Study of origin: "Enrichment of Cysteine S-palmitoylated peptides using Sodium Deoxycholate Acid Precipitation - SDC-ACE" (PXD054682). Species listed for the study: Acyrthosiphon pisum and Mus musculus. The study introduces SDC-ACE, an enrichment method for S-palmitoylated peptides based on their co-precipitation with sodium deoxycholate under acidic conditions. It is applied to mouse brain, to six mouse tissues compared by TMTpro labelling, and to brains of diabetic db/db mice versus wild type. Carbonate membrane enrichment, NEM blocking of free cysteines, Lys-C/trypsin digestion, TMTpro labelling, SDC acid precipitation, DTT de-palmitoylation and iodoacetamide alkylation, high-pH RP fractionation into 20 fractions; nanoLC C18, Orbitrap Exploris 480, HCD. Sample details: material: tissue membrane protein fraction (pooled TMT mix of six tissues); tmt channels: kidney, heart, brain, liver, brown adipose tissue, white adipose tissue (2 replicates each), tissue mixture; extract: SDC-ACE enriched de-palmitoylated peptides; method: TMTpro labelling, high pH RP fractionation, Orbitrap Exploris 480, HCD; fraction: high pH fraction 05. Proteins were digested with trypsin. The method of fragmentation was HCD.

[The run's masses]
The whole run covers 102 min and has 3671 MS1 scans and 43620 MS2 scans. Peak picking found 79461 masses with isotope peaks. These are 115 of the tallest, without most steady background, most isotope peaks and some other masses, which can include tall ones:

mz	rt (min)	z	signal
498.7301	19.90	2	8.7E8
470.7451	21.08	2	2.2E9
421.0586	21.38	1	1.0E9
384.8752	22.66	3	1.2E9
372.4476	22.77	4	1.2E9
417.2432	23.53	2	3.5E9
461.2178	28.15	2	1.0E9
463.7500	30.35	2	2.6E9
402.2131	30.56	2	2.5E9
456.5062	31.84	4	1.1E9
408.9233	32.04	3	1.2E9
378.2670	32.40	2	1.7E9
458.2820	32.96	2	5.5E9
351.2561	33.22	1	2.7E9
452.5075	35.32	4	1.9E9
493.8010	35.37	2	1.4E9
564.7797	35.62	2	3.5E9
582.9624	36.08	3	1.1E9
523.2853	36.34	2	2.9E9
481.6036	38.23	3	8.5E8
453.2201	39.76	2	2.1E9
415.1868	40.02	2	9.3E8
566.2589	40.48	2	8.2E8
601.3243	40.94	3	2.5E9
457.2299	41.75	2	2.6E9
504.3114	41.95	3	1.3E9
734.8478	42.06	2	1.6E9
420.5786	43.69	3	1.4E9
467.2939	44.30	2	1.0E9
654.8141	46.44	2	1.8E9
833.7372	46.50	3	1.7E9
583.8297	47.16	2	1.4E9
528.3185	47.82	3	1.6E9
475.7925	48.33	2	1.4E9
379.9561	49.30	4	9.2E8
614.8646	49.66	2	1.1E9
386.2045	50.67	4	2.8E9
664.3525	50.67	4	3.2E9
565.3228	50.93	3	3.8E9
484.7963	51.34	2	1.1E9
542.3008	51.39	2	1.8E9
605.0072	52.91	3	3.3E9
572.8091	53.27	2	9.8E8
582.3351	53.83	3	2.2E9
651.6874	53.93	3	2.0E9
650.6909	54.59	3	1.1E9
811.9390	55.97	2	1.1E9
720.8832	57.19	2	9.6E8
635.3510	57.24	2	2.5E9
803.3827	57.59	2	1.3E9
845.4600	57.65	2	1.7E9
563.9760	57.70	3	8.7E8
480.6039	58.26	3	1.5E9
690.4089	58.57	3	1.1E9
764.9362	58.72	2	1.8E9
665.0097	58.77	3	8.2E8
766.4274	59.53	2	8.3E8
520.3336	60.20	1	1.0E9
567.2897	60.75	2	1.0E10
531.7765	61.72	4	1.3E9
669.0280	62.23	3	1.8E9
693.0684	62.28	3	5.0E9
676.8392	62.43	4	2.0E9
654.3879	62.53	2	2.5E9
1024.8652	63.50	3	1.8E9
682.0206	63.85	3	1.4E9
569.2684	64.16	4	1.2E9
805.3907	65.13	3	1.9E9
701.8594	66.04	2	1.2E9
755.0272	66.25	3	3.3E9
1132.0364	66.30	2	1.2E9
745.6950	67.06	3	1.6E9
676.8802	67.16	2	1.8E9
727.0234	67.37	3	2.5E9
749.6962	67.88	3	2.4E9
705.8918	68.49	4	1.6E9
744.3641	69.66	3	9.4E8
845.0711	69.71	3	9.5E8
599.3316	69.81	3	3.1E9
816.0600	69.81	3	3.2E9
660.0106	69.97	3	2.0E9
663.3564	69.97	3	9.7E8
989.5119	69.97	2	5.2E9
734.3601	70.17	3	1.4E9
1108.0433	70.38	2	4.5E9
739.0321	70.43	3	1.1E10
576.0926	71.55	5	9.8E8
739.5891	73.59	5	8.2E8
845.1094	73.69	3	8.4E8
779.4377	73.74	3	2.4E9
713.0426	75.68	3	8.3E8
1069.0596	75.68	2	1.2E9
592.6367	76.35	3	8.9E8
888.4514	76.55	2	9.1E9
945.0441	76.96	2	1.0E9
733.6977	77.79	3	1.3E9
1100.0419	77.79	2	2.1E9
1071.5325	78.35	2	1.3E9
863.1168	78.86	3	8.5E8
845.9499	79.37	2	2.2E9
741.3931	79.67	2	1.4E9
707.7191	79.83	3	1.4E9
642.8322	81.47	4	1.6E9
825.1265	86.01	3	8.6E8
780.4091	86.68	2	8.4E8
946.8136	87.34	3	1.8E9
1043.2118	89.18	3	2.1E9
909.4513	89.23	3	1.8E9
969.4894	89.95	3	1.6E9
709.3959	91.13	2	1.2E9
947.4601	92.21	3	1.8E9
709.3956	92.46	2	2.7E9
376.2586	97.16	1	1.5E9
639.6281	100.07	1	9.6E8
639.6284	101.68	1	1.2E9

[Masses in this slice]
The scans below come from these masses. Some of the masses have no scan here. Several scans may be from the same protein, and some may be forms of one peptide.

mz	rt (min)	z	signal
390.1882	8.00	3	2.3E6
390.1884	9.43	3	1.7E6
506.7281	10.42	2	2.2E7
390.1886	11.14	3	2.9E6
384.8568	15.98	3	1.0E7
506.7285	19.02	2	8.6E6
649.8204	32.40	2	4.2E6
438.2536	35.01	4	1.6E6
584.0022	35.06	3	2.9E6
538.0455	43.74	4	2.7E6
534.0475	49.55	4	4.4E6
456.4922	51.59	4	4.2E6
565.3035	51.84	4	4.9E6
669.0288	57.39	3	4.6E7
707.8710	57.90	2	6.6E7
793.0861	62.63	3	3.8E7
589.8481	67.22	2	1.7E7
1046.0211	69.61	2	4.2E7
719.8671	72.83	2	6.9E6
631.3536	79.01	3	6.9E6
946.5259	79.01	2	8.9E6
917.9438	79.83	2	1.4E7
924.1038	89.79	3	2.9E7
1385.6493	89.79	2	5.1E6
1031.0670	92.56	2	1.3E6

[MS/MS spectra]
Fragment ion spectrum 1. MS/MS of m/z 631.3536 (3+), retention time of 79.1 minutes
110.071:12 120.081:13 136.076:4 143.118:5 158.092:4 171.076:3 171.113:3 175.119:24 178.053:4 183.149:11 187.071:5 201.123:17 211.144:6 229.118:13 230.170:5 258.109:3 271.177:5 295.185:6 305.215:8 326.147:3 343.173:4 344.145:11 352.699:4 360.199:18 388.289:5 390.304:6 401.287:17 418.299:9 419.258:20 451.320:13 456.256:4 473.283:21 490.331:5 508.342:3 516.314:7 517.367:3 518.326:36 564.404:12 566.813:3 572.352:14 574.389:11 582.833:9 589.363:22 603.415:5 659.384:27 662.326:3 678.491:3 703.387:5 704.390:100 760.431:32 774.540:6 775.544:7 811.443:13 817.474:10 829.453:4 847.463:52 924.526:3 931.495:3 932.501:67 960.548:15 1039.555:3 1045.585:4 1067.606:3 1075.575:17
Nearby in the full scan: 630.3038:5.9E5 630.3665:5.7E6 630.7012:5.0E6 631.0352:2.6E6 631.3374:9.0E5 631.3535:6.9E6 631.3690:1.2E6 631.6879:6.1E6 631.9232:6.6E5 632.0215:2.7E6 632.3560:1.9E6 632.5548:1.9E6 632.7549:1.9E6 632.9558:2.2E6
Rank 1: [TMTpro]-NVADIDLSTSVLGQR
Assignment confidence: 99%
From: 2-Hydroxyacid oxidase 1 (Hao1, Q9WU19)
Fragment assignments:
b4: 704.39
b6: 932.50
y8: 847.46
b2: 518.33
y7: 760.43
y6: 659.38
y1: 175.12
b3: 589.36
y4: 473.28
b1: 419.26
y3: 360.20
y10: 1075.58
int LS: 201.12
y9: 960.55
y5: 572.35
int DI: 229.12
int DID: 344.15
b5: 817.47
cleaved tag: 305.22
int AD: 187.07
a2: 490.33
int VA-CO: 143.12
y4-NH3: 456.26
b7: 1045.59
y3-NH3: 343.17
y1-NH3: 158.09
y8-H2O: 829.45
int VA: 171.11

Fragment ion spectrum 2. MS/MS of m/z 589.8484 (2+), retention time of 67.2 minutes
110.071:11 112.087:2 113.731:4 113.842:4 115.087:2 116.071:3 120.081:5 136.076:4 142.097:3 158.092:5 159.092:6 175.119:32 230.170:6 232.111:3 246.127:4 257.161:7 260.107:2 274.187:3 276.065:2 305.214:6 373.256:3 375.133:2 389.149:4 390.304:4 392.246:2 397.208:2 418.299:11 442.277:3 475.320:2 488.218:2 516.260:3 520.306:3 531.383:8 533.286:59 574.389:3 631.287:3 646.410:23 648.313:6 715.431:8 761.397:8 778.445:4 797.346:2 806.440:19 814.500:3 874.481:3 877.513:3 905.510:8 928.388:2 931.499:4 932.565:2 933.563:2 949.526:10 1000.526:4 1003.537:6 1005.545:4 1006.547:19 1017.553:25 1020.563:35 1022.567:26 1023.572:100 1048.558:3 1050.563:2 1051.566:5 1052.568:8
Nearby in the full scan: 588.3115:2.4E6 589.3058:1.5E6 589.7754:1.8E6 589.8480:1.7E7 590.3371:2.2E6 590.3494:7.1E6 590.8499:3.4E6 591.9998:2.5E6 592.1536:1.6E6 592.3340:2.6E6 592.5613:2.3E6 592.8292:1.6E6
Rank 1: [TMTpro]-IIDC[Carbamidomethyl]VVR
Assignment confidence: 75%
Could also be: [TMTpro]-LLDC[Carbamidomethyl]VVR (confidence 20%)
The I/L forms fit the peaks equally well.
From: ADP/ATP translocase 1 (Slc25a4, P48962) (or a close relative)
Fragment assignments for the leading candidate:
y4: 533.29
y1: 175.12
b3: 646.41
b4: 806.44
b1: 418.30
b5: 905.51
y6: 761.40
b2: 531.38
y2-NH3: 257.16
cleaved tag: 305.21
y5: 648.31
y1-NH3: 158.09
a1: 390.30
int IDC[Carbamidomethyl]: 389.15
a4: 778.45
y4-NH3: 516.26
y2: 274.19
y5-NH3: 631.29
y3: 373.26
a5: 877.51
int DC[Carbamidomethyl]V: 375.13
int IDC[Carbamidomethyl]V: 488.22
imm. R-NH3: 112.09

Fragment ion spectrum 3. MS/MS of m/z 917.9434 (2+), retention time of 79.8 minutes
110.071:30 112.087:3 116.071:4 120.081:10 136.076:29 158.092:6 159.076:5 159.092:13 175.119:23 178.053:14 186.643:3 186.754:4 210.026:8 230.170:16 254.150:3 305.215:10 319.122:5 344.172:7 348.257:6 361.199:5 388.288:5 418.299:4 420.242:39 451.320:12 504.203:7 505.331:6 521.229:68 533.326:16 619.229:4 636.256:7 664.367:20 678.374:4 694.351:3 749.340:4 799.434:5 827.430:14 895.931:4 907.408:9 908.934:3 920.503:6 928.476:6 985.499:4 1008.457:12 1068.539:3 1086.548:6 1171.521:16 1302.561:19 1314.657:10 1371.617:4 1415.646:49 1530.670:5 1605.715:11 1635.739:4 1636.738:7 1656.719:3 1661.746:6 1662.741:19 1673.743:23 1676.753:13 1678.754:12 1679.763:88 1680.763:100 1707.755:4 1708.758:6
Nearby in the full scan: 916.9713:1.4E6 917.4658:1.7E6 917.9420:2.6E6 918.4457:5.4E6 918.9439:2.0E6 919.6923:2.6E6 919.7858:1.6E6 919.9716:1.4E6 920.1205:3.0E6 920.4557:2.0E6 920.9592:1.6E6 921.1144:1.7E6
Rank 1: [TMTpro]-DIMYTGTLDC[Carbamidomethyl]WR
Assignment confidence: 99%
From: ADP/ATP translocase 1 (Slc25a4, P48962) (or a close relative)
Fragment assignments:
y3: 521.23
y11: 1415.65
b1: 420.24
imm. Y: 136.08
y1: 175.12
b3: 664.37
y10: 1302.56
b2: 533.33
y9: 1171.52
b4: 827.43
imm. W: 159.09
y8: 1008.46
cleaved tag: 305.22
b9: 1314.66
y7: 907.41
y4: 636.26
y3-NH3: 504.20
y2-NH3: 344.17
b7: 1086.55
b5: 928.48
a2: 505.33
y1-NH3: 158.09
y2: 361.20
int TG: 159.08
a4: 799.43
y4-NH3: 619.23
b6: 985.50
y5: 749.34
imm. R-NH3: 112.09
precursor-H2O++: 908.93
b7-H2O: 1068.54

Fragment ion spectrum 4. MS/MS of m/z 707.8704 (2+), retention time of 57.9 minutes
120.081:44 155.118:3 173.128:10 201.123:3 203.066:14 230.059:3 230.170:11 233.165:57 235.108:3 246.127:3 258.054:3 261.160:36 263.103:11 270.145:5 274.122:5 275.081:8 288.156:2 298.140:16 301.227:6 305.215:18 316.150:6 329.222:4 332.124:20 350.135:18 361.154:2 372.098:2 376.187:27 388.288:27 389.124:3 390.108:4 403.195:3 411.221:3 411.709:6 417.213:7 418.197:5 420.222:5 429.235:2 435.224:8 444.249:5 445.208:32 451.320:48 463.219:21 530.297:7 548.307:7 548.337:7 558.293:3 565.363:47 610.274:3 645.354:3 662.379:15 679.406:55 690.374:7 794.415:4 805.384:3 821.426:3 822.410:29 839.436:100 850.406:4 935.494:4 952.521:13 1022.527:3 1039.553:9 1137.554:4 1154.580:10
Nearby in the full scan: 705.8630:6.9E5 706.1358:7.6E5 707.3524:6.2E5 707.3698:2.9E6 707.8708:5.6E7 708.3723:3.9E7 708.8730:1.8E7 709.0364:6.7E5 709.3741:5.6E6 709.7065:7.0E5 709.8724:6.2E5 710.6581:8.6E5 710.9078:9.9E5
Rank 1: LFDSIC[Carbamidomethyl]NNK[TMTpro]
Assignment confidence: 99%
From: Guanine nucleotide-binding protein G(o) subunit alpha (Gnao1, P18872) (or a close relative)
Fragment assignments:
y4: 839.44
a2: 233.17
y3: 679.41
y1: 451.32
y2: 565.36
imm. F: 120.08
b2: 261.16
b4-H2O: 445.21
y4-NH3: 822.41
b3: 376.19
b4: 463.22
int FDS-H2O: 332.12
cleaved tag: 305.22
int FDS: 350.14
int DSI-H2O: 298.14
y3-NH3: 662.38
int DS: 203.07
y5: 952.52
int FD: 263.10
int SI-CO: 173.13
y7: 1154.58
y6: 1039.55
int C[Carbamidomethyl]N: 275.08
a4: 435.22
y2-NH3: 548.34
y4-NH3++: 411.71
int DSI: 316.15
int IC[Carbamidomethyl]: 274.12
y4++: 420.22
y5-NH3: 935.49
y7-NH3: 1137.55
int SI: 201.12
y4-H2O: 821.43
int IC[Carbamidomethyl]-CO: 246.13
b5-H2O: 558.29
int C[Carbamidomethyl]NN: 389.12
y6-NH3: 1022.53
int FD-CO: 235.11
int SIC[Carbamidomethyl]: 361.15

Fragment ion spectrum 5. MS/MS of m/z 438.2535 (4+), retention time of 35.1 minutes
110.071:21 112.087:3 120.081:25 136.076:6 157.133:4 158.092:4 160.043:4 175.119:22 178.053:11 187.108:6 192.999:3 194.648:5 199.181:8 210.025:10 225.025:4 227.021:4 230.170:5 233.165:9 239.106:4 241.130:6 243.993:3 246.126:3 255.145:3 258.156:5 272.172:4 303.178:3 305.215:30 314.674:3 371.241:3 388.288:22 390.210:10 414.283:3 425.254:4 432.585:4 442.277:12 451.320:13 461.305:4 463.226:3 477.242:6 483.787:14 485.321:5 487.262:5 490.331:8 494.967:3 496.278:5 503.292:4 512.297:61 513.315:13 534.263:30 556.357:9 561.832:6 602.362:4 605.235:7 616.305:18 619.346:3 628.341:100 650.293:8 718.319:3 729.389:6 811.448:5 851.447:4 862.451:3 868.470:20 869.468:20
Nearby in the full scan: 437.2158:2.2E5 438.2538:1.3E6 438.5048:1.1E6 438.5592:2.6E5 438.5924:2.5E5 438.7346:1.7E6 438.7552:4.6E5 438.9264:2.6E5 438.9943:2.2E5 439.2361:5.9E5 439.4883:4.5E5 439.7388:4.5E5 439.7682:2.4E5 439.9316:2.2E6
Rank 1: TRLAADVGK[TMTpro]GSSQR
Assignment confidence: 99%
From: ADP/ATP translocase 1 (Slc25a4, P48962)
Fragment assignments:
b6: 628.34
y7++: 512.30
y5: 534.26
cleaved tag: 305.22
y1: 175.12
y6++: 483.79
b5: 513.32
b4: 442.28
y3: 390.21
int GK[TMTpro]: 490.33
y4: 477.24
y8++: 561.83
b2-NH3: 241.13
a5: 485.32
b2: 258.16
y1-NH3: 158.09
y7-H2O++: 503.29
b10+++: 425.25
a4: 414.28
imm. R-NH3: 112.09
b6++: 314.67
b3: 371.24
y2: 303.18
y9++: 619.35

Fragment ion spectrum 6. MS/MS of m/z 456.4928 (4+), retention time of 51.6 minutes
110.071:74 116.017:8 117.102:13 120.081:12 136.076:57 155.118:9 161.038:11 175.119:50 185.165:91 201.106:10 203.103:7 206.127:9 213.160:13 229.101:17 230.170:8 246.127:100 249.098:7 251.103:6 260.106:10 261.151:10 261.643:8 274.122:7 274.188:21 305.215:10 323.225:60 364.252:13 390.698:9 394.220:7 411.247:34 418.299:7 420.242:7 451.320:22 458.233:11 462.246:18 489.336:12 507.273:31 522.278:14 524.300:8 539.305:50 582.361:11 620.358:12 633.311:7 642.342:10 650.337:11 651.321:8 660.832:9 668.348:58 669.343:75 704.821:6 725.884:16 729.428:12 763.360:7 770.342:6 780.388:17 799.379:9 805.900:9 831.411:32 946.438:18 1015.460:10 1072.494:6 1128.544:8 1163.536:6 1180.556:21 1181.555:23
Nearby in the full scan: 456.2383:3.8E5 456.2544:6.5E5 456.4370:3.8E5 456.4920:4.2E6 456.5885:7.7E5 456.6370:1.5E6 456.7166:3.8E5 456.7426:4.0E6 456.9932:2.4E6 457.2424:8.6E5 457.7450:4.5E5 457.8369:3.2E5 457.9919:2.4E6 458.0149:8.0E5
Rank 1: [TMTpro]-LVC[Carbamidomethyl]ISDYEQHVR
Assignment confidence: 99%
From: 2-Hydroxyacid oxidase 1 (Hao1, Q9WU19)
Fragment assignments:
imm. H: 110.07
y5: 668.35
imm. Y: 136.08
y1: 175.12
y4: 539.31
y3: 411.25
y6: 831.41
y2: 274.19
y7: 946.44
y4-NH3: 522.28
y5-H2O: 650.34
y8-H2O: 1015.46
cleaved tag: 305.22
y3++: 206.13
y4-NH3++: 261.64
y5-NH3: 651.32
y9-H2O: 1128.54
b1: 418.30
y3-NH3: 394.22

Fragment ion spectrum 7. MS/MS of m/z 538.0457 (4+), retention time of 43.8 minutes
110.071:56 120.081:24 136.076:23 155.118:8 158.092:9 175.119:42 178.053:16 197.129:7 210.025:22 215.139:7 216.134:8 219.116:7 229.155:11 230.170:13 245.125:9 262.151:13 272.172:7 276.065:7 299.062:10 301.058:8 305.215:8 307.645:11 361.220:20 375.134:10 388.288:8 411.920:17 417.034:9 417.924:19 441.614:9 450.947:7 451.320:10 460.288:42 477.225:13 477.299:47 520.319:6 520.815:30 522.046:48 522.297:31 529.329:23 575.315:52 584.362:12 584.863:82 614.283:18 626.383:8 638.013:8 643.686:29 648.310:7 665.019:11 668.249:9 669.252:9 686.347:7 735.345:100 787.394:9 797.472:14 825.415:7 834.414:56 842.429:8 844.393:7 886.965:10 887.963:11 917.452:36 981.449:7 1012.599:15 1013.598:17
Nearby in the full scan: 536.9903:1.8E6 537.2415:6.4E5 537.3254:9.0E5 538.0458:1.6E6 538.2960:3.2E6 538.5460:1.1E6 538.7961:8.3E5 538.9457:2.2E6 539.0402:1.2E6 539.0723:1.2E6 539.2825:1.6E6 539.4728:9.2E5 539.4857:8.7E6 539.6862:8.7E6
Rank 1: [TMTpro]-KTDSK[TMTpro]M[Oxidation]VC[Carbamidomethyl]DVVSR
Assignment confidence: 70%
Could also be: K[TMTpro]TDSK[TMTpro]M[Oxidation]VC[Carbamidomethyl]DVVSR (confidence 25%)
Positional isomers that this scan does not fully resolve.
From: Guanine nucleotide-binding protein G(o) subunit alpha (Gnao1, P18872)
Fragment assignments for the leading candidate:
y6: 735.35
b5++: 584.86
y7: 834.41
y5: 575.32
precursor-CH4SO++++: 522.05
y1: 175.12
y4: 460.29
y8-CH4SO: 917.45
precursor-CH4SO++++ 13C: 522.30
y3: 361.22
y2: 262.15
int VC[Carbamidomethyl]D: 375.13
y2-NH3: 245.13
y1-NH3: 158.09
cleaved tag: 305.22
y8: 981.45

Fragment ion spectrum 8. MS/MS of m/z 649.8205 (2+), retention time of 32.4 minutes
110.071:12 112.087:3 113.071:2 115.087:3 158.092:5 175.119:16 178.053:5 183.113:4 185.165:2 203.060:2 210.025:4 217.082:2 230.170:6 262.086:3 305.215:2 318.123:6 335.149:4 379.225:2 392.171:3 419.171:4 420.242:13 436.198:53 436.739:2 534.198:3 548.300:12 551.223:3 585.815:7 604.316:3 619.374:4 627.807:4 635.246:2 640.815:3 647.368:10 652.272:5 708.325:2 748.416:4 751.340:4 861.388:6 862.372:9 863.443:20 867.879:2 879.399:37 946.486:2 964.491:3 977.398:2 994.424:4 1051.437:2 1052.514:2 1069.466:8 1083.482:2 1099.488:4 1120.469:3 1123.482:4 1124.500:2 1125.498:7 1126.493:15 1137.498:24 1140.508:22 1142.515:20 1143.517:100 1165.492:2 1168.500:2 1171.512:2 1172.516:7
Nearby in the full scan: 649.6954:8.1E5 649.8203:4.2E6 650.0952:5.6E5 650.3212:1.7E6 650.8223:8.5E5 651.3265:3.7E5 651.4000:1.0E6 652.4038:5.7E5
Rank 1: [TMTpro]-DQVTDTC[Carbamidomethyl]R
Assignment confidence: 99%
From: Carbohydrate sulfotransferase 11 (Chst11, Q9JME2)
Fragment assignments:
y3: 436.20
y7: 879.40
b5: 863.44
y1: 175.12
b1: 420.24
b2: 548.30
b3: 647.37
y7-NH3: 862.37
y7-H2O: 861.39
y2-NH3: 318.12
y1-NH3: 158.09
y5: 652.27
y3-NH3: 419.17
y6: 751.34
b4: 748.42
a3: 619.37
y2: 335.15
b6: 964.49
int TC[Carbamidomethyl]: 262.09
imm. R-NH3: 112.09
y4: 551.22
y4-NH3: 534.20
precursor-H2O++: 640.82
b6-H2O: 946.49
cleaved tag: 305.22
int TD: 217.08
y5-NH3: 635.25

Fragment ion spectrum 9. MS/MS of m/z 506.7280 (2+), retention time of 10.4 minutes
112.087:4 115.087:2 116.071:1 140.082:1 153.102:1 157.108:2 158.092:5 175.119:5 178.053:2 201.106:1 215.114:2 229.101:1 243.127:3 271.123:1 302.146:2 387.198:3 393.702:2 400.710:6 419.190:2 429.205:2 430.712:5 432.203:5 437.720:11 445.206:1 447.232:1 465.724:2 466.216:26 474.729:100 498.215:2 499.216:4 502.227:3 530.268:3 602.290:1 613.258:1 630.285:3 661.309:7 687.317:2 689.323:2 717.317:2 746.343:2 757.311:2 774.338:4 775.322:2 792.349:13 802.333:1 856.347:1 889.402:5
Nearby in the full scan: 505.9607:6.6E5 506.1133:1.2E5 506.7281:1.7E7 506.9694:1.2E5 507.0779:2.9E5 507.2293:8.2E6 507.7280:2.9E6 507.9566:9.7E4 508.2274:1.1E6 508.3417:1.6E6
Rank 1: RMMM[Oxidation]QSGR
Assignment confidence: 80%
From: ADP/ATP translocase 1 (Slc25a4, P48962) (or a close relative), if the peptide is right
Fragment assignments:
precursor-CH4SO++: 474.73
y7-CH4SO: 792.35
y6-CH4SO: 661.31
y1: 175.12
y1-NH3: 158.09
b7-CH4SO: 774.34
imm. R-NH3: 112.09
b5-CH4SO: 630.29
y5-CH4SO: 530.27
b4-CH4SO: 502.23
y1-H2O: 157.11
b6-CH4SO: 717.32
b3: 419.19
y3-NH3: 302.15
y2-NH3: 215.11
precursor-NH3++: 498.22
b2-NH3: 271.12
y4: 447.23
y7: 856.35

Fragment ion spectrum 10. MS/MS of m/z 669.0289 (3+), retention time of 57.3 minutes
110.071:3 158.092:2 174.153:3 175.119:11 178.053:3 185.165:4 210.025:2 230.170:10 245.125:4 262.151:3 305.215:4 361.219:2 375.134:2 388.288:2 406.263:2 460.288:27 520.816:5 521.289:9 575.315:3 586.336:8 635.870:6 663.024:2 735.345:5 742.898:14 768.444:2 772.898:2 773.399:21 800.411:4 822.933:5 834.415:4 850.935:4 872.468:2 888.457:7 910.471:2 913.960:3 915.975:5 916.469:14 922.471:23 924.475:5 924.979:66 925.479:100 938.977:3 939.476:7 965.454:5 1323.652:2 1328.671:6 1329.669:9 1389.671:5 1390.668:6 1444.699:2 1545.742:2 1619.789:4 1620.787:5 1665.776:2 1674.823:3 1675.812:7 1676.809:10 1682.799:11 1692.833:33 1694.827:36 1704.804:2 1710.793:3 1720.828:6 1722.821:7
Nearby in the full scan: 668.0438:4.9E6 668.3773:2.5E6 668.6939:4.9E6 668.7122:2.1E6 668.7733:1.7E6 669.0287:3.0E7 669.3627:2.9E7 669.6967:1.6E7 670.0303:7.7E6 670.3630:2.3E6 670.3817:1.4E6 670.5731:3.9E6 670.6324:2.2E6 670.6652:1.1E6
Rank 1: [TMTpro]-TDSK[TMTpro]MVC[Carbamidomethyl]DVVSR
Assignment confidence: 99%
From: Guanine nucleotide-binding protein G(o) subunit alpha (Gnao1, P18872)
Fragment assignments:
y4: 460.29
b8++: 773.40
y10++: 742.90
y1: 175.12
b2: 521.29
b5++: 586.34
b6++: 635.87
y6: 735.35
b9++: 822.93
b4++: 520.82
y8: 965.45
b11++: 915.98
cleaved tag: 305.22
y7: 834.42
y2-NH3: 245.13
y11++: 800.41
y2: 262.15
y5: 575.32
y3: 361.22
y1-NH3: 158.09
b1: 406.26
b10++: 872.47
int VC[Carbamidomethyl]D: 375.13
precursor-H2O+++: 663.02

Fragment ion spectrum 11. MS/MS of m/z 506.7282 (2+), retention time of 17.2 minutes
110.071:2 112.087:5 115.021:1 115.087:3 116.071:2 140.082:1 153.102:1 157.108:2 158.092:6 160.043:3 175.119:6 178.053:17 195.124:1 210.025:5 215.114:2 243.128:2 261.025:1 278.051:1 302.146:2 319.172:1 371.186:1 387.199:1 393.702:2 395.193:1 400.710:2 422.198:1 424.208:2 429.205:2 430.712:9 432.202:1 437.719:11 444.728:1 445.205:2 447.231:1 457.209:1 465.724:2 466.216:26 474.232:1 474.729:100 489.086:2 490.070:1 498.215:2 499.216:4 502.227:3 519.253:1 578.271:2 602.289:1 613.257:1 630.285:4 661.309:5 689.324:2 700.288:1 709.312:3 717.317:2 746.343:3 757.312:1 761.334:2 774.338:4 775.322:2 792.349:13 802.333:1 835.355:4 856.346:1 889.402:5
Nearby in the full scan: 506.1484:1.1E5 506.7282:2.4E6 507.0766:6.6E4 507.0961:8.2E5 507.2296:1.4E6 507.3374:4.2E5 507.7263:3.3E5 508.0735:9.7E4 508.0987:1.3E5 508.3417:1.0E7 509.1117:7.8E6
Rank 1: RM[Oxidation]MMQSGR
Assignment confidence: 75%
Could also be: RMM[Oxidation]MQSGR (confidence 10%)
Positional isomers that this scan does not fully resolve.
From: ADP/ATP translocase 1 (Slc25a4, P48962) (or a close relative)
Fragment assignments for the leading candidate:
precursor-CH4SO++: 474.73
y7-CH4SO: 792.35
y1-NH3: 158.09
y1: 175.12
imm. R-NH3: 112.09
b7-CH4SO: 774.34
b5-CH4SO: 630.29
y6: 709.31
b4-CH4SO: 502.23
y1-H2O: 157.11
y5: 578.27
y2-NH3: 215.11
y3-NH3: 302.15
b6-CH4SO: 717.32
precursor-NH3++: 498.22
y4: 447.23
b3-CH4SO: 371.19
y7: 856.35
y3: 319.17

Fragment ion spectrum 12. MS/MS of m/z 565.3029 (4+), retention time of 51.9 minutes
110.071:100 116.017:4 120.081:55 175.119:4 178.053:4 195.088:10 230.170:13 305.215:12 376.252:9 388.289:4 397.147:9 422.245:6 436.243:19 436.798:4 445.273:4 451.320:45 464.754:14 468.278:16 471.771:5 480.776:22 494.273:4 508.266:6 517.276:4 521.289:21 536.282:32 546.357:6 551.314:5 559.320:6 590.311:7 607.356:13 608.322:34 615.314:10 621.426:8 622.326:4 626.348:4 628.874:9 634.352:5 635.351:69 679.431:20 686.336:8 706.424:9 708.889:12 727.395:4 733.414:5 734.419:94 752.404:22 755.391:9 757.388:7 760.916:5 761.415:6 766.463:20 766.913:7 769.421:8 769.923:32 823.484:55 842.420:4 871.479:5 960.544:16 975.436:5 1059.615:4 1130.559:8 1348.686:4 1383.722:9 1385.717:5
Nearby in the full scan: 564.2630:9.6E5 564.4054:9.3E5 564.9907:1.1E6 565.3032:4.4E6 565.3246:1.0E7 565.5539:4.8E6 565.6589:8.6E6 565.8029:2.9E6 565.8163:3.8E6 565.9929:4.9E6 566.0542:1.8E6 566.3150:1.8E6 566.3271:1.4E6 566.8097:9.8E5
Rank 1: [TMTpro]-TDSFSC[Carbamidomethyl]NVRHEGLK[TMTpro]
Assignment confidence: 99%
From: Immunoglobulin heavy constant gamma 2B (Ighg2b, P01867)
Fragment assignments:
imm. H: 110.07
imm. F: 120.08
y1: 451.32
b3: 608.32
y10++: 752.40
b2: 521.29
y9++: 708.89
cleaved tag: 305.22
y8++: 628.87
b4: 755.39
b9++: 686.34
y3: 621.43
b3-H2O: 590.31
a4: 727.40
b5: 842.42
Probable second peptide in the scan: [TMTpro]-AC[Carbamidomethyl]VVHGSDLK[TMTpro]/3 at m/z 565.32, with b2 536.28, b3 635.35, y3 679.43, b4 734.42, y4 766.46, y5 823.48, b5 871.48, y6 960.54, y7 1059.62, b8 1130.56

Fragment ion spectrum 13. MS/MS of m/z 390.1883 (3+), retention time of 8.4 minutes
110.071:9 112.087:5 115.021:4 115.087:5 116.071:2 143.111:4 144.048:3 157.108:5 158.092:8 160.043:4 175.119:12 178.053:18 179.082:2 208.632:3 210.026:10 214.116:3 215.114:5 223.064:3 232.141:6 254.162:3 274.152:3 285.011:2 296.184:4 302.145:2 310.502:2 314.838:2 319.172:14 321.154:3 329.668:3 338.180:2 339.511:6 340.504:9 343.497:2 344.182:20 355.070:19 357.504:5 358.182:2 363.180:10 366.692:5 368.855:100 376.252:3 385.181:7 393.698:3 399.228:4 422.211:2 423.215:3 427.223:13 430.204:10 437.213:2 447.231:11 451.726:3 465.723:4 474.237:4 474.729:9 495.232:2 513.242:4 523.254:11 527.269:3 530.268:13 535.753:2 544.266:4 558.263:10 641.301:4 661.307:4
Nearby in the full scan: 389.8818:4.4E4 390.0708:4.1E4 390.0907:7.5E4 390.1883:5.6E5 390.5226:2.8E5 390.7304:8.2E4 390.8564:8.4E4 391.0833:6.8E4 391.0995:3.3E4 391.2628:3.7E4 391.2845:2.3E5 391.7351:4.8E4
Rank 1: RRMMM[Oxidation]QSGR
Assignment confidence: 80%
Could also be: RRMM[Oxidation]MQSGR (confidence 15%)
Positional isomers that this scan does not fully resolve.
From: ADP/ATP translocase 1 (Slc25a4, P48962) (or a close relative)
Fragment assignments for the leading candidate:
precursor-CH4SO+++: 368.86
y3: 319.17
b3-NH3: 427.22
y5-CH4SO: 530.27
y1: 175.12
y4: 447.23
y4-NH3: 430.20
b4-NH3: 558.26
y1-NH3: 158.09
y2: 232.14
imm. R-NH3: 112.09
y2-NH3: 215.11
b2++: 157.11
b2-NH3: 296.18
y6-CH4SO: 661.31
b3-NH3++: 214.12
y3-NH3: 302.15

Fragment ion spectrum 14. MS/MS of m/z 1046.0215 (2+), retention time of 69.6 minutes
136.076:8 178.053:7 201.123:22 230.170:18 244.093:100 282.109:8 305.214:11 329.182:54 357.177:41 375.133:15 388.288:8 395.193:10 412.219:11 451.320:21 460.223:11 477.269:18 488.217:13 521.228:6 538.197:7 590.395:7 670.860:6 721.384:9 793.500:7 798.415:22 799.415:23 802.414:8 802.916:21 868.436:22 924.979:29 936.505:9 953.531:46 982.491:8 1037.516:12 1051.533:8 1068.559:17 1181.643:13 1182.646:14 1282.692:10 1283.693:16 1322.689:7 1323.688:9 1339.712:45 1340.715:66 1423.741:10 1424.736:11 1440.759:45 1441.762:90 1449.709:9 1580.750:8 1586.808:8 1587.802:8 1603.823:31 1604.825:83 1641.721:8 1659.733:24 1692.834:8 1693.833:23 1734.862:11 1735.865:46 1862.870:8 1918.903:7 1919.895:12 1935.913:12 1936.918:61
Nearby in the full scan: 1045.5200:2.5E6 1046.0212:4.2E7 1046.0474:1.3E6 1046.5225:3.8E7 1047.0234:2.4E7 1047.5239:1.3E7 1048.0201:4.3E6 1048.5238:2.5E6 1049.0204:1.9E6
Rank 1: GADIMYTGTLDC[Carbamidomethyl]WRK[TMTpro]
Assignment confidence: 99%
From: ADP/ATP translocase 1 (Slc25a4, P48962)
Fragment assignments:
b3: 244.09
y8 13C: 1340.72
a4: 329.18
y4: 953.53
y8: 1339.71
y9: 1440.76
b4: 357.18
y10: 1603.82
y1: 451.32
y5: 1068.56
y7 13C: 1283.69
y6 13C: 1182.65
y6: 1181.64
b5: 488.22
precursor-NH3++: 1037.52
y11: 1734.86
y9-NH3 13C: 1424.74
a5: 460.22
cleaved tag: 305.21
y7: 1282.69
y9-NH3: 1423.74
y8-NH3 13C: 1323.69
y4-NH3: 936.51
y10-NH3 13C: 1587.80
imm. Y: 136.08
y5-NH3: 1051.53
y10++: 802.41
y10-NH3: 1586.81
y8-NH3: 1322.69
y3: 793.50
y2-NH3: 590.40

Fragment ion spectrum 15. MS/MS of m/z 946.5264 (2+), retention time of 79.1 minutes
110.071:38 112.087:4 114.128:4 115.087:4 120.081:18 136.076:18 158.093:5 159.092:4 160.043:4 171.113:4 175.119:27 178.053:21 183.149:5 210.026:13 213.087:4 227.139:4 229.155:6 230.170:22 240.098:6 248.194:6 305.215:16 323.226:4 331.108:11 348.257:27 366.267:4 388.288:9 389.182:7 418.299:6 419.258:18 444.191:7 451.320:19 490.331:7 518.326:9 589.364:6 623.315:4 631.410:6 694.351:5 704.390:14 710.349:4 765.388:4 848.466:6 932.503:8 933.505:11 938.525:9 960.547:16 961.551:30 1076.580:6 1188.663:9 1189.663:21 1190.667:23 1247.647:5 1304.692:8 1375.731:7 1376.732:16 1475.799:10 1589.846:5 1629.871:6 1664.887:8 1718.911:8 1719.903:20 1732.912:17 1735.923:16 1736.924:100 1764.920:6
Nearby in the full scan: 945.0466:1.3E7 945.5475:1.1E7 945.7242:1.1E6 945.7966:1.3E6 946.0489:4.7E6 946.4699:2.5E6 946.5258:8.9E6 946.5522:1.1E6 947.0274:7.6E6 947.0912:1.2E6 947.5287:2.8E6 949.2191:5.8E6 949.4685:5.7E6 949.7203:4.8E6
The same neutral mass as scan 1, in a different charge state and at about the same time. Recurring here: that scan's b1, b2, b3, b4, b6, y1 and y9.
Rank 1: [TMTpro]-NVADIDLSTSVLGQR
Assignment confidence: 99%
From: 2-Hydroxyacid oxidase 1 (Hao1, Q9WU19)
Fragment assignments:
y1: 175.12
b1: 419.26
cleaved tag: 305.22
y9: 960.55
b4: 704.39
y11: 1188.66
b2: 518.33
b6: 932.50
a2: 490.33
b3: 589.36
y1-NH3: 158.09
imm. R-NH3: 112.09

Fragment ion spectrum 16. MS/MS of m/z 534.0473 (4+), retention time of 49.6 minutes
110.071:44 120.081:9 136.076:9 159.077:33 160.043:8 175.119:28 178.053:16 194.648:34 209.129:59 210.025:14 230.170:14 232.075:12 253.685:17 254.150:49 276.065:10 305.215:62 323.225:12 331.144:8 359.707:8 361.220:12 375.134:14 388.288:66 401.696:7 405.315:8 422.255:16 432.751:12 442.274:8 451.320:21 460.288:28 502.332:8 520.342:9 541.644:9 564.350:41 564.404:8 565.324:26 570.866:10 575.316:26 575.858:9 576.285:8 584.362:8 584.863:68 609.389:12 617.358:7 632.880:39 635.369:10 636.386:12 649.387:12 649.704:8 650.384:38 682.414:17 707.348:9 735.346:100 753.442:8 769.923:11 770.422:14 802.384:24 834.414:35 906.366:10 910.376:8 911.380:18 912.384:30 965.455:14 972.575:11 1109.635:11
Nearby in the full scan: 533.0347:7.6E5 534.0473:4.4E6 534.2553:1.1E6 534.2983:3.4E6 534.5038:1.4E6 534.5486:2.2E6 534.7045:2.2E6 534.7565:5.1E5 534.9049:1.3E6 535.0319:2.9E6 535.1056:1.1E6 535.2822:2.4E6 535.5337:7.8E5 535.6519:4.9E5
Relative to scan 10, this peptide measures about 128.10 Da heavier. Shared peaks include that scan's y1, y3, y4, y5, y6, y7 and y8. Shifted by that mass, divided by the ion's charge: scan 10's b2 to 649.39 (b3 here), b4++ to 584.86 (b5++ here), b5++ to 650.38 (b6++ here).
Rank 1: K[TMTpro]TDSK[TMTpro]MVC[Carbamidomethyl]DVVSR
Assignment confidence: 80%
Could also be: [TMTpro]-KTDSK[TMTpro]MVC[Carbamidomethyl]DVVSR (confidence 20%)
Positional isomers that this scan does not fully resolve.
From: Guanine nucleotide-binding protein G(o) subunit alpha (Gnao1, P18872)
Fragment assignments for the leading candidate:
y6: 735.35
b5++: 584.86
cleaved tag: 305.22
b6++: 650.38
y7: 834.41
y1: 175.12
y4: 460.29
y5: 575.32
y8: 965.46
int VC[Carbamidomethyl]D: 375.13
y3: 361.22
b3: 649.39
int DSK[TMTpro]: 635.37
b5-H2O++: 575.86
a1: 405.32
y4-H2O: 442.27
b4-H2O++: 359.71
int DSK[TMTpro]-H2O: 617.36

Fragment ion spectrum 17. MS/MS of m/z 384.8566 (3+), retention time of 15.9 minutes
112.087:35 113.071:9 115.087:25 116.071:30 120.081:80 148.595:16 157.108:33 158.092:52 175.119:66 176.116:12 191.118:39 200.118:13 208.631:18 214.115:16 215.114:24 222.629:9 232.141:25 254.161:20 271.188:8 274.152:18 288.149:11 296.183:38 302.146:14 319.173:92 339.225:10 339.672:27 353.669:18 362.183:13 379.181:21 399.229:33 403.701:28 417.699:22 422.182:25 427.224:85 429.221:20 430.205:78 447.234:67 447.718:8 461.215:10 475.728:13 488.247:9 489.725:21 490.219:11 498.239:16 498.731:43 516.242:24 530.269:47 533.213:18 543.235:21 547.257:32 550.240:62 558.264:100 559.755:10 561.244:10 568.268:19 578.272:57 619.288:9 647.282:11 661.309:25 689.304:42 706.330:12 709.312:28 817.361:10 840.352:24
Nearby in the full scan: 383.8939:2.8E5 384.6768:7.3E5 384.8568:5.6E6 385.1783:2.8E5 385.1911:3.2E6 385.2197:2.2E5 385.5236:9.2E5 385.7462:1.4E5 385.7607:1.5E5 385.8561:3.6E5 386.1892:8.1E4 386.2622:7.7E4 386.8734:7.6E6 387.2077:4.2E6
Rank 1: RRMMMQSGR
Assignment confidence: 99%
From: ADP/ATP translocase 1 (Slc25a4, P48962) (or a close relative)
Fragment assignments:
b4-NH3: 558.26
y3: 319.17
b3-NH3: 427.22
y4-NH3: 430.21
y4: 447.23
y1: 175.12
y5: 578.27
y1-NH3: 158.09
y8++: 498.73
b5-NH3: 689.30
b2-NH3: 296.18
imm. R-NH3: 112.09
b2++: 157.11
y6: 709.31
y2: 232.14
y7: 840.35
y2-NH3: 215.11
b6++: 417.70
b8++: 489.73
precursor-NH3+++: 379.18
y4-H2O: 429.22
b5++: 353.67
b2-NH3++: 148.60
b3-NH3++: 214.12
y3-NH3: 302.15
b5: 706.33
y8-NH3++: 490.22
b4++: 288.15
b7++: 461.22
y5-NH3: 561.24
b6-NH3: 817.36
b3++: 222.63

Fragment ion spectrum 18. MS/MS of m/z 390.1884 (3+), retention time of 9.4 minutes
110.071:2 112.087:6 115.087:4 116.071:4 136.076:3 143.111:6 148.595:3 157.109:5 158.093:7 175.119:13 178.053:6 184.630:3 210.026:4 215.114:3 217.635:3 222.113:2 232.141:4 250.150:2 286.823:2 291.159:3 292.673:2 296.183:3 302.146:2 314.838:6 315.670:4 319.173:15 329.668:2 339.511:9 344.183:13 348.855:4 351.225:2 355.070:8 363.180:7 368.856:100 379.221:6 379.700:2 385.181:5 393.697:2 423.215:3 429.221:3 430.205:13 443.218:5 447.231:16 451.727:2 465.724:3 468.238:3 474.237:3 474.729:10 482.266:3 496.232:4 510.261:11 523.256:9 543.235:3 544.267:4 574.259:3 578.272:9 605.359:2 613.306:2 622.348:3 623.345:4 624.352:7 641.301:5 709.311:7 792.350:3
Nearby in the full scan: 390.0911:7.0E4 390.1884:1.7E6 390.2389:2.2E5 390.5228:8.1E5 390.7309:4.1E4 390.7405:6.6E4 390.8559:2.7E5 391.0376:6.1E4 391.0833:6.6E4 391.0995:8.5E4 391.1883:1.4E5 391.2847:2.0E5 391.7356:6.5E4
Compared with scan 17, the neutral mass is about 16.00 Da heavier. Shared peaks include that scan's b2++, y1, y2, y3, y4, y5 and y6.
Rank 1: RRM[Oxidation]MMQSGR
Assignment confidence: 98%
From: ADP/ATP translocase 1 (Slc25a4, P48962) (or a close relative)
Fragment assignments:
precursor-CH4SO+++: 368.86
y4: 447.23
y3: 319.17
y4-NH3: 430.21
y1: 175.12
y5: 578.27
y1-NH3: 158.09
y6: 709.31
imm. R-NH3: 112.09
b3-NH3: 443.22
b2++: 157.11
y2: 232.14
y4-H2O: 429.22
y7-CH4SO: 792.35
b2-NH3++: 148.60
y2-NH3: 215.11
b4-NH3: 574.26
b2-NH3: 296.18
b3-NH3++: 222.11
y3-NH3: 302.15

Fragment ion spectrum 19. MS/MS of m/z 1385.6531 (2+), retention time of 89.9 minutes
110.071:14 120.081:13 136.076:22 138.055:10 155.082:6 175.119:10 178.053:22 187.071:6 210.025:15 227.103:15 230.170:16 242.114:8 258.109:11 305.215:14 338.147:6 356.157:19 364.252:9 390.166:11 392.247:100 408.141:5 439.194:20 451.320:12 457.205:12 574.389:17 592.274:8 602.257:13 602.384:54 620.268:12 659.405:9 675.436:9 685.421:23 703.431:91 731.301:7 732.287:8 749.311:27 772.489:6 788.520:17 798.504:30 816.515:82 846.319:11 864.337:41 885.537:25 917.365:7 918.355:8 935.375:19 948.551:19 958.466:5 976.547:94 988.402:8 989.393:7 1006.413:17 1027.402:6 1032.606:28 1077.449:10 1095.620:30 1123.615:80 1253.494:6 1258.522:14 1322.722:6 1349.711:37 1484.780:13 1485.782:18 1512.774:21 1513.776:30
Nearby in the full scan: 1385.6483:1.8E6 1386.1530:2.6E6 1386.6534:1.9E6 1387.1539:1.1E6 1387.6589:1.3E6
Rank 1: [TMTpro]-SPLTIC[Carbamidomethyl]FPEYPGSNTYEDAAAY
Assignment confidence: 90%
From: Guanine nucleotide-binding protein G(o) subunit alpha (Gnao1, P18872)
Fragment assignments:
b1: 392.25
b6: 976.55
b4: 703.43
b5: 816.52
b7: 1123.62
b3: 602.38
b9: 1349.71
b10 13C: 1513.78
b5-H2O: 798.50
a7: 1095.62
b4-H2O: 685.42
imm. Y: 136.08
b10: 1512.77
a6: 948.55
int PGSN: 356.16
a10 13C: 1485.78
a3: 574.39
a5: 788.52
int PE: 227.10
cleaved tag: 305.22
y12: 1258.52
imm. F: 120.08
a10: 1484.78
int PGSNTY: 620.27
int PGSNT: 457.21
int PEY: 390.17
int DAA: 258.11
a1: 364.25
a4: 675.44
int PGS: 242.11
int DA: 187.07
int PG: 155.08
int YED: 408.14

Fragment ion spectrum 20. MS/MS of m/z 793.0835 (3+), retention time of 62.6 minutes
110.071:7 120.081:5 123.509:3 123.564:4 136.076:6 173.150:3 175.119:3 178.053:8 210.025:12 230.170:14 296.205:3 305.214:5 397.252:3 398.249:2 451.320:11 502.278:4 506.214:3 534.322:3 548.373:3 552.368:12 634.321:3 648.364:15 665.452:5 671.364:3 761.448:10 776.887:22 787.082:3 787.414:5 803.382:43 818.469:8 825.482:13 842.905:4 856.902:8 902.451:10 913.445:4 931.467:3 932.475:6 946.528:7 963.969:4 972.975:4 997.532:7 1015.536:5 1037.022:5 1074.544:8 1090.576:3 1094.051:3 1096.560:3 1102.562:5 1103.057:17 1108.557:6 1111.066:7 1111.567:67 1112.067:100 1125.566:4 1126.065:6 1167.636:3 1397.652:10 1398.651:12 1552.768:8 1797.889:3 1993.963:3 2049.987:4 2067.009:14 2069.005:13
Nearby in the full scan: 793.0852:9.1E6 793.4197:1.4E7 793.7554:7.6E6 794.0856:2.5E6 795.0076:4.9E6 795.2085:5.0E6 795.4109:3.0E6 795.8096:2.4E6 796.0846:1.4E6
Rank 1: [TMTpro]-GSSQREFNGLGDC[Carbamidomethyl]LTK[TMTpro]
Assignment confidence: 99%
From: ADP/ATP translocase 1 (Slc25a4, P48962)
Fragment assignments:
b12++: 776.89
y4: 825.48
y2: 552.37
y1: 451.32
b12: 1552.77
b13++: 856.90
y6: 997.53
b6-NH3: 932.48
cleaved tag: 305.21
y3: 665.45
imm. F: 120.08
precursor-NH3+++: 787.41
b14++: 913.45
b15++: 963.97
b9++: 634.32
precursor-H2O+++: 787.08
y8: 1167.64

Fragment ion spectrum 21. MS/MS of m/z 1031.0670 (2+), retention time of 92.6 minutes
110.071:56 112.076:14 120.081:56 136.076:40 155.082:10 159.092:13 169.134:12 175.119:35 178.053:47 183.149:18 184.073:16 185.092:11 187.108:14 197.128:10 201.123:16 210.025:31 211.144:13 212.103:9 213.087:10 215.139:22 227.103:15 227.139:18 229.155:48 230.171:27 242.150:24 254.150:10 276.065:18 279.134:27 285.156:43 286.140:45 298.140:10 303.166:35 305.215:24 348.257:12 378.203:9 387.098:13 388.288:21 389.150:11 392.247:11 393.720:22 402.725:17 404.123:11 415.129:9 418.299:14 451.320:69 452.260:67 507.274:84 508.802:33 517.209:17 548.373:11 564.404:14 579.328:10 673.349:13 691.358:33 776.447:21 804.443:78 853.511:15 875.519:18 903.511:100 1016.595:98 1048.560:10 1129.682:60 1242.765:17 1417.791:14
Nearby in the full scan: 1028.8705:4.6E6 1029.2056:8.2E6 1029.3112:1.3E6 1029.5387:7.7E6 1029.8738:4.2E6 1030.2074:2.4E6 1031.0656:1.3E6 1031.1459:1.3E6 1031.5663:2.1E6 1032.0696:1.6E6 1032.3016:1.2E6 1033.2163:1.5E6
Rank 1: no peptide assigned

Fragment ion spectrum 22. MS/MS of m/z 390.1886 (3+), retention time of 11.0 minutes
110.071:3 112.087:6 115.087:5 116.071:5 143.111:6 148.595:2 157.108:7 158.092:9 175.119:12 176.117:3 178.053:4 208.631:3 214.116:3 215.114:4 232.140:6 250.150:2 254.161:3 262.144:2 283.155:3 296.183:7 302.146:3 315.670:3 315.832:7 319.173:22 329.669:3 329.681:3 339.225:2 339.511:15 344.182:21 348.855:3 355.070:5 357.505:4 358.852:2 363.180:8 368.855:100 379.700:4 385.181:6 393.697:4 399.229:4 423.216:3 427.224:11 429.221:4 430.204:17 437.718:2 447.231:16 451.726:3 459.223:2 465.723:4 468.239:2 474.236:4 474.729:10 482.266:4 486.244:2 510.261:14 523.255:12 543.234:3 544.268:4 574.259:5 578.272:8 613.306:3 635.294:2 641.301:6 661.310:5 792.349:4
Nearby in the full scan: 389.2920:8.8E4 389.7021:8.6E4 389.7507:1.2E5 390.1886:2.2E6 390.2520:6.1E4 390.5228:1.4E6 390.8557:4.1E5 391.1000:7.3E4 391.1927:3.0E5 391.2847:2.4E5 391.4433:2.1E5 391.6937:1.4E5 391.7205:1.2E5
The same precursor as scan 18, but 2 min later. A modification may sit on another residue here, which would move the fragments between the two sites. Shared peaks include scan 18's b2++, y1, y2, y3, y4 and y5.
Rank 1: RRMM[Oxidation]MQSGR
Assignment confidence: 70%
Could also be: RRM[Oxidation]MMQSGR (confidence 30%)
Positional isomers that this scan does not fully resolve.
From: ADP/ATP translocase 1 (Slc25a4, P48962) (or a close relative)
Fragment assignments for the leading candidate:
precursor-CH4SO+++: 368.86
y3: 319.17
y4-NH3: 430.20
y4: 447.23
y1: 175.12
b3-NH3: 427.22
y1-NH3: 158.09
y5: 578.27
b2++: 157.11
b2-NH3: 296.18
imm. R-NH3: 112.09
y2: 232.14
b4-NH3: 574.26
y6-CH4SO: 661.31
y2-NH3: 215.11
y7-CH4SO: 792.35
y4-H2O: 429.22
b3-NH3++: 214.12
y3-NH3: 302.15
b2-NH3++: 148.60

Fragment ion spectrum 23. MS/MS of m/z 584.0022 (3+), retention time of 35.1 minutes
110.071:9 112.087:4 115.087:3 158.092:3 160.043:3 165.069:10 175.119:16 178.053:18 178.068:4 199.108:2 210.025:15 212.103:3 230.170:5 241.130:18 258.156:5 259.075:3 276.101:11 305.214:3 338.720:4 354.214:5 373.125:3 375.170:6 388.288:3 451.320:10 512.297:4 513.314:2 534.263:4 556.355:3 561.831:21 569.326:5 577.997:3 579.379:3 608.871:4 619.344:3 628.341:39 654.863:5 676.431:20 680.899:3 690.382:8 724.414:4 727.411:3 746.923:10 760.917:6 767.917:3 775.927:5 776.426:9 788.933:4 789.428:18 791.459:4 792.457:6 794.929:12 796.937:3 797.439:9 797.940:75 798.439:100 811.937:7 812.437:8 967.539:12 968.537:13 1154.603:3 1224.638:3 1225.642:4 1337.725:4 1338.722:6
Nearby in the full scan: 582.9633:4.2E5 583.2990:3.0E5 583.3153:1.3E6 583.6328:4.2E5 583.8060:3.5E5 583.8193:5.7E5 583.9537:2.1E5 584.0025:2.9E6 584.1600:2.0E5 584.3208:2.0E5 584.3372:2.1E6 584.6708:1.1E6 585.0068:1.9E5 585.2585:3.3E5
The same neutral mass as scan 5, at another charge and at about the same time. Recurring here: scan 5's b2, b5, b6, y1, y5, y7++, y8++ and y9++.
Rank 1: TRLAADVGK[TMTpro]GSSQR
Assignment confidence: 99%
From: ADP/ATP translocase 1 (Slc25a4, P48962)
Fragment assignments:
b6: 628.34
y8++: 561.83
b2-NH3: 241.13
y1: 175.12
y12++: 746.92
y11++: 690.38
y10++: 654.86
b2: 258.16
b3-NH3: 354.21
y7++: 512.30
y5: 534.26
b9++: 608.87
b12++: 724.41
imm. R-NH3: 112.09
cleaved tag: 305.21
y9++: 619.34
y1-NH3: 158.09
precursor-H2O+++: 578.00
b11++: 680.90
b7: 727.41
b5: 513.31

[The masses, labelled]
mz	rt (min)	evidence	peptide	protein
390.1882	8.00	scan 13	RRMMM[Oxidation]QSGR (site uncertain)	Slc25a4 (or a close relative)
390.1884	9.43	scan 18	RRM[Oxidation]MMQSGR	Slc25a4 (or a close relative)
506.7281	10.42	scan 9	RMMM[Oxidation]QSGR (uncertain)	Slc25a4 (or a close relative), if the peptide is right
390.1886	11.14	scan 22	RRMM[Oxidation]MQSGR (site uncertain)	Slc25a4 (or a close relative)
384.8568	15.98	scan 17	RRMMMQSGR	Slc25a4 (or a close relative)
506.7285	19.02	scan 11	RM[Oxidation]MMQSGR (site uncertain)	Slc25a4 (or a close relative)
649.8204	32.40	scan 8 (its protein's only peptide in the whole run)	[TMTpro]-DQVTDTC[Carbamidomethyl]R	Chst11 (rests on one peptide)
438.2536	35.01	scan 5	TRLAADVGK[TMTpro]GSSQR	Slc25a4
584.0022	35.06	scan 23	TRLAADVGK[TMTpro]GSSQR	Slc25a4
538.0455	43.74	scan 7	[TMTpro]-KTDSK[TMTpro]M[Oxidation]VC[Carbamidomethyl]DVVSR (site uncertain)	Gnao1
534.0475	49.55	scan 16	K[TMTpro]TDSK[TMTpro]MVC[Carbamidomethyl]DVVSR (site uncertain)	Gnao1
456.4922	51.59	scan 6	[TMTpro]-LVC[Carbamidomethyl]ISDYEQHVR	Hao1
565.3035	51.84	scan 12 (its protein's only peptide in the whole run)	[TMTpro]-TDSFSC[Carbamidomethyl]NVRHEGLK[TMTpro]	Ighg2b (rests on one peptide)
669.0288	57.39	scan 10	[TMTpro]-TDSK[TMTpro]MVC[Carbamidomethyl]DVVSR	Gnao1
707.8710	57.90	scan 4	LFDSIC[Carbamidomethyl]NNK[TMTpro]	Gnao1 (or a close relative)
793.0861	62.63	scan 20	[TMTpro]-GSSQREFNGLGDC[Carbamidomethyl]LTK[TMTpro]	Slc25a4
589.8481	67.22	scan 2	[TMTpro]-IIDC[Carbamidomethyl]VVR (I or L uncertain)	Slc25a4 (or a close relative)
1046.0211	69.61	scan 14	GADIMYTGTLDC[Carbamidomethyl]WRK[TMTpro]	Slc25a4
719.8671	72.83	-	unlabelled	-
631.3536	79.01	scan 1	[TMTpro]-NVADIDLSTSVLGQR	Hao1
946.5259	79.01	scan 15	[TMTpro]-NVADIDLSTSVLGQR	Hao1
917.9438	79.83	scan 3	[TMTpro]-DIMYTGTLDC[Carbamidomethyl]WR	Slc25a4 (or a close relative)
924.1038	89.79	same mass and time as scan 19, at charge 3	[TMTpro]-SPLTIC[Carbamidomethyl]FPEYPGSNTYEDAAAY	Gnao1
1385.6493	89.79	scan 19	[TMTpro]-SPLTIC[Carbamidomethyl]FPEYPGSNTYEDAAAY	Gnao1
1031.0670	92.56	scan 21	unlabelled	-

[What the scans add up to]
- Scans 1, 6 and 15: 2 peptides of 2-Hydroxyacid oxidase 1 (Hao1, Q9WU19). These scans cover residues 5-16 and 56-70 of its 370 residues.
- Scans 2, 3, 5, 11, 13, 14, 17, 18, 20, 22 and 23: 7 peptides of ADP/ATP translocase 1 (Slc25a4, P48962). These scans cover residues 54-60, 139-163, 236-244 and 246-260 of its 298 residues. 4 of the peptides could also come from a close relative. Scan 9 may belong here too.
- Scans 4, 7, 10, 16 and 19: 4 peptides of Guanine nucleotide-binding protein G(o) subunit alpha (Gnao1, P18872). These scans cover residues 101-113, 250-258 and 282-303 of its 354 residues. 1 of the peptides could also come from a close relative.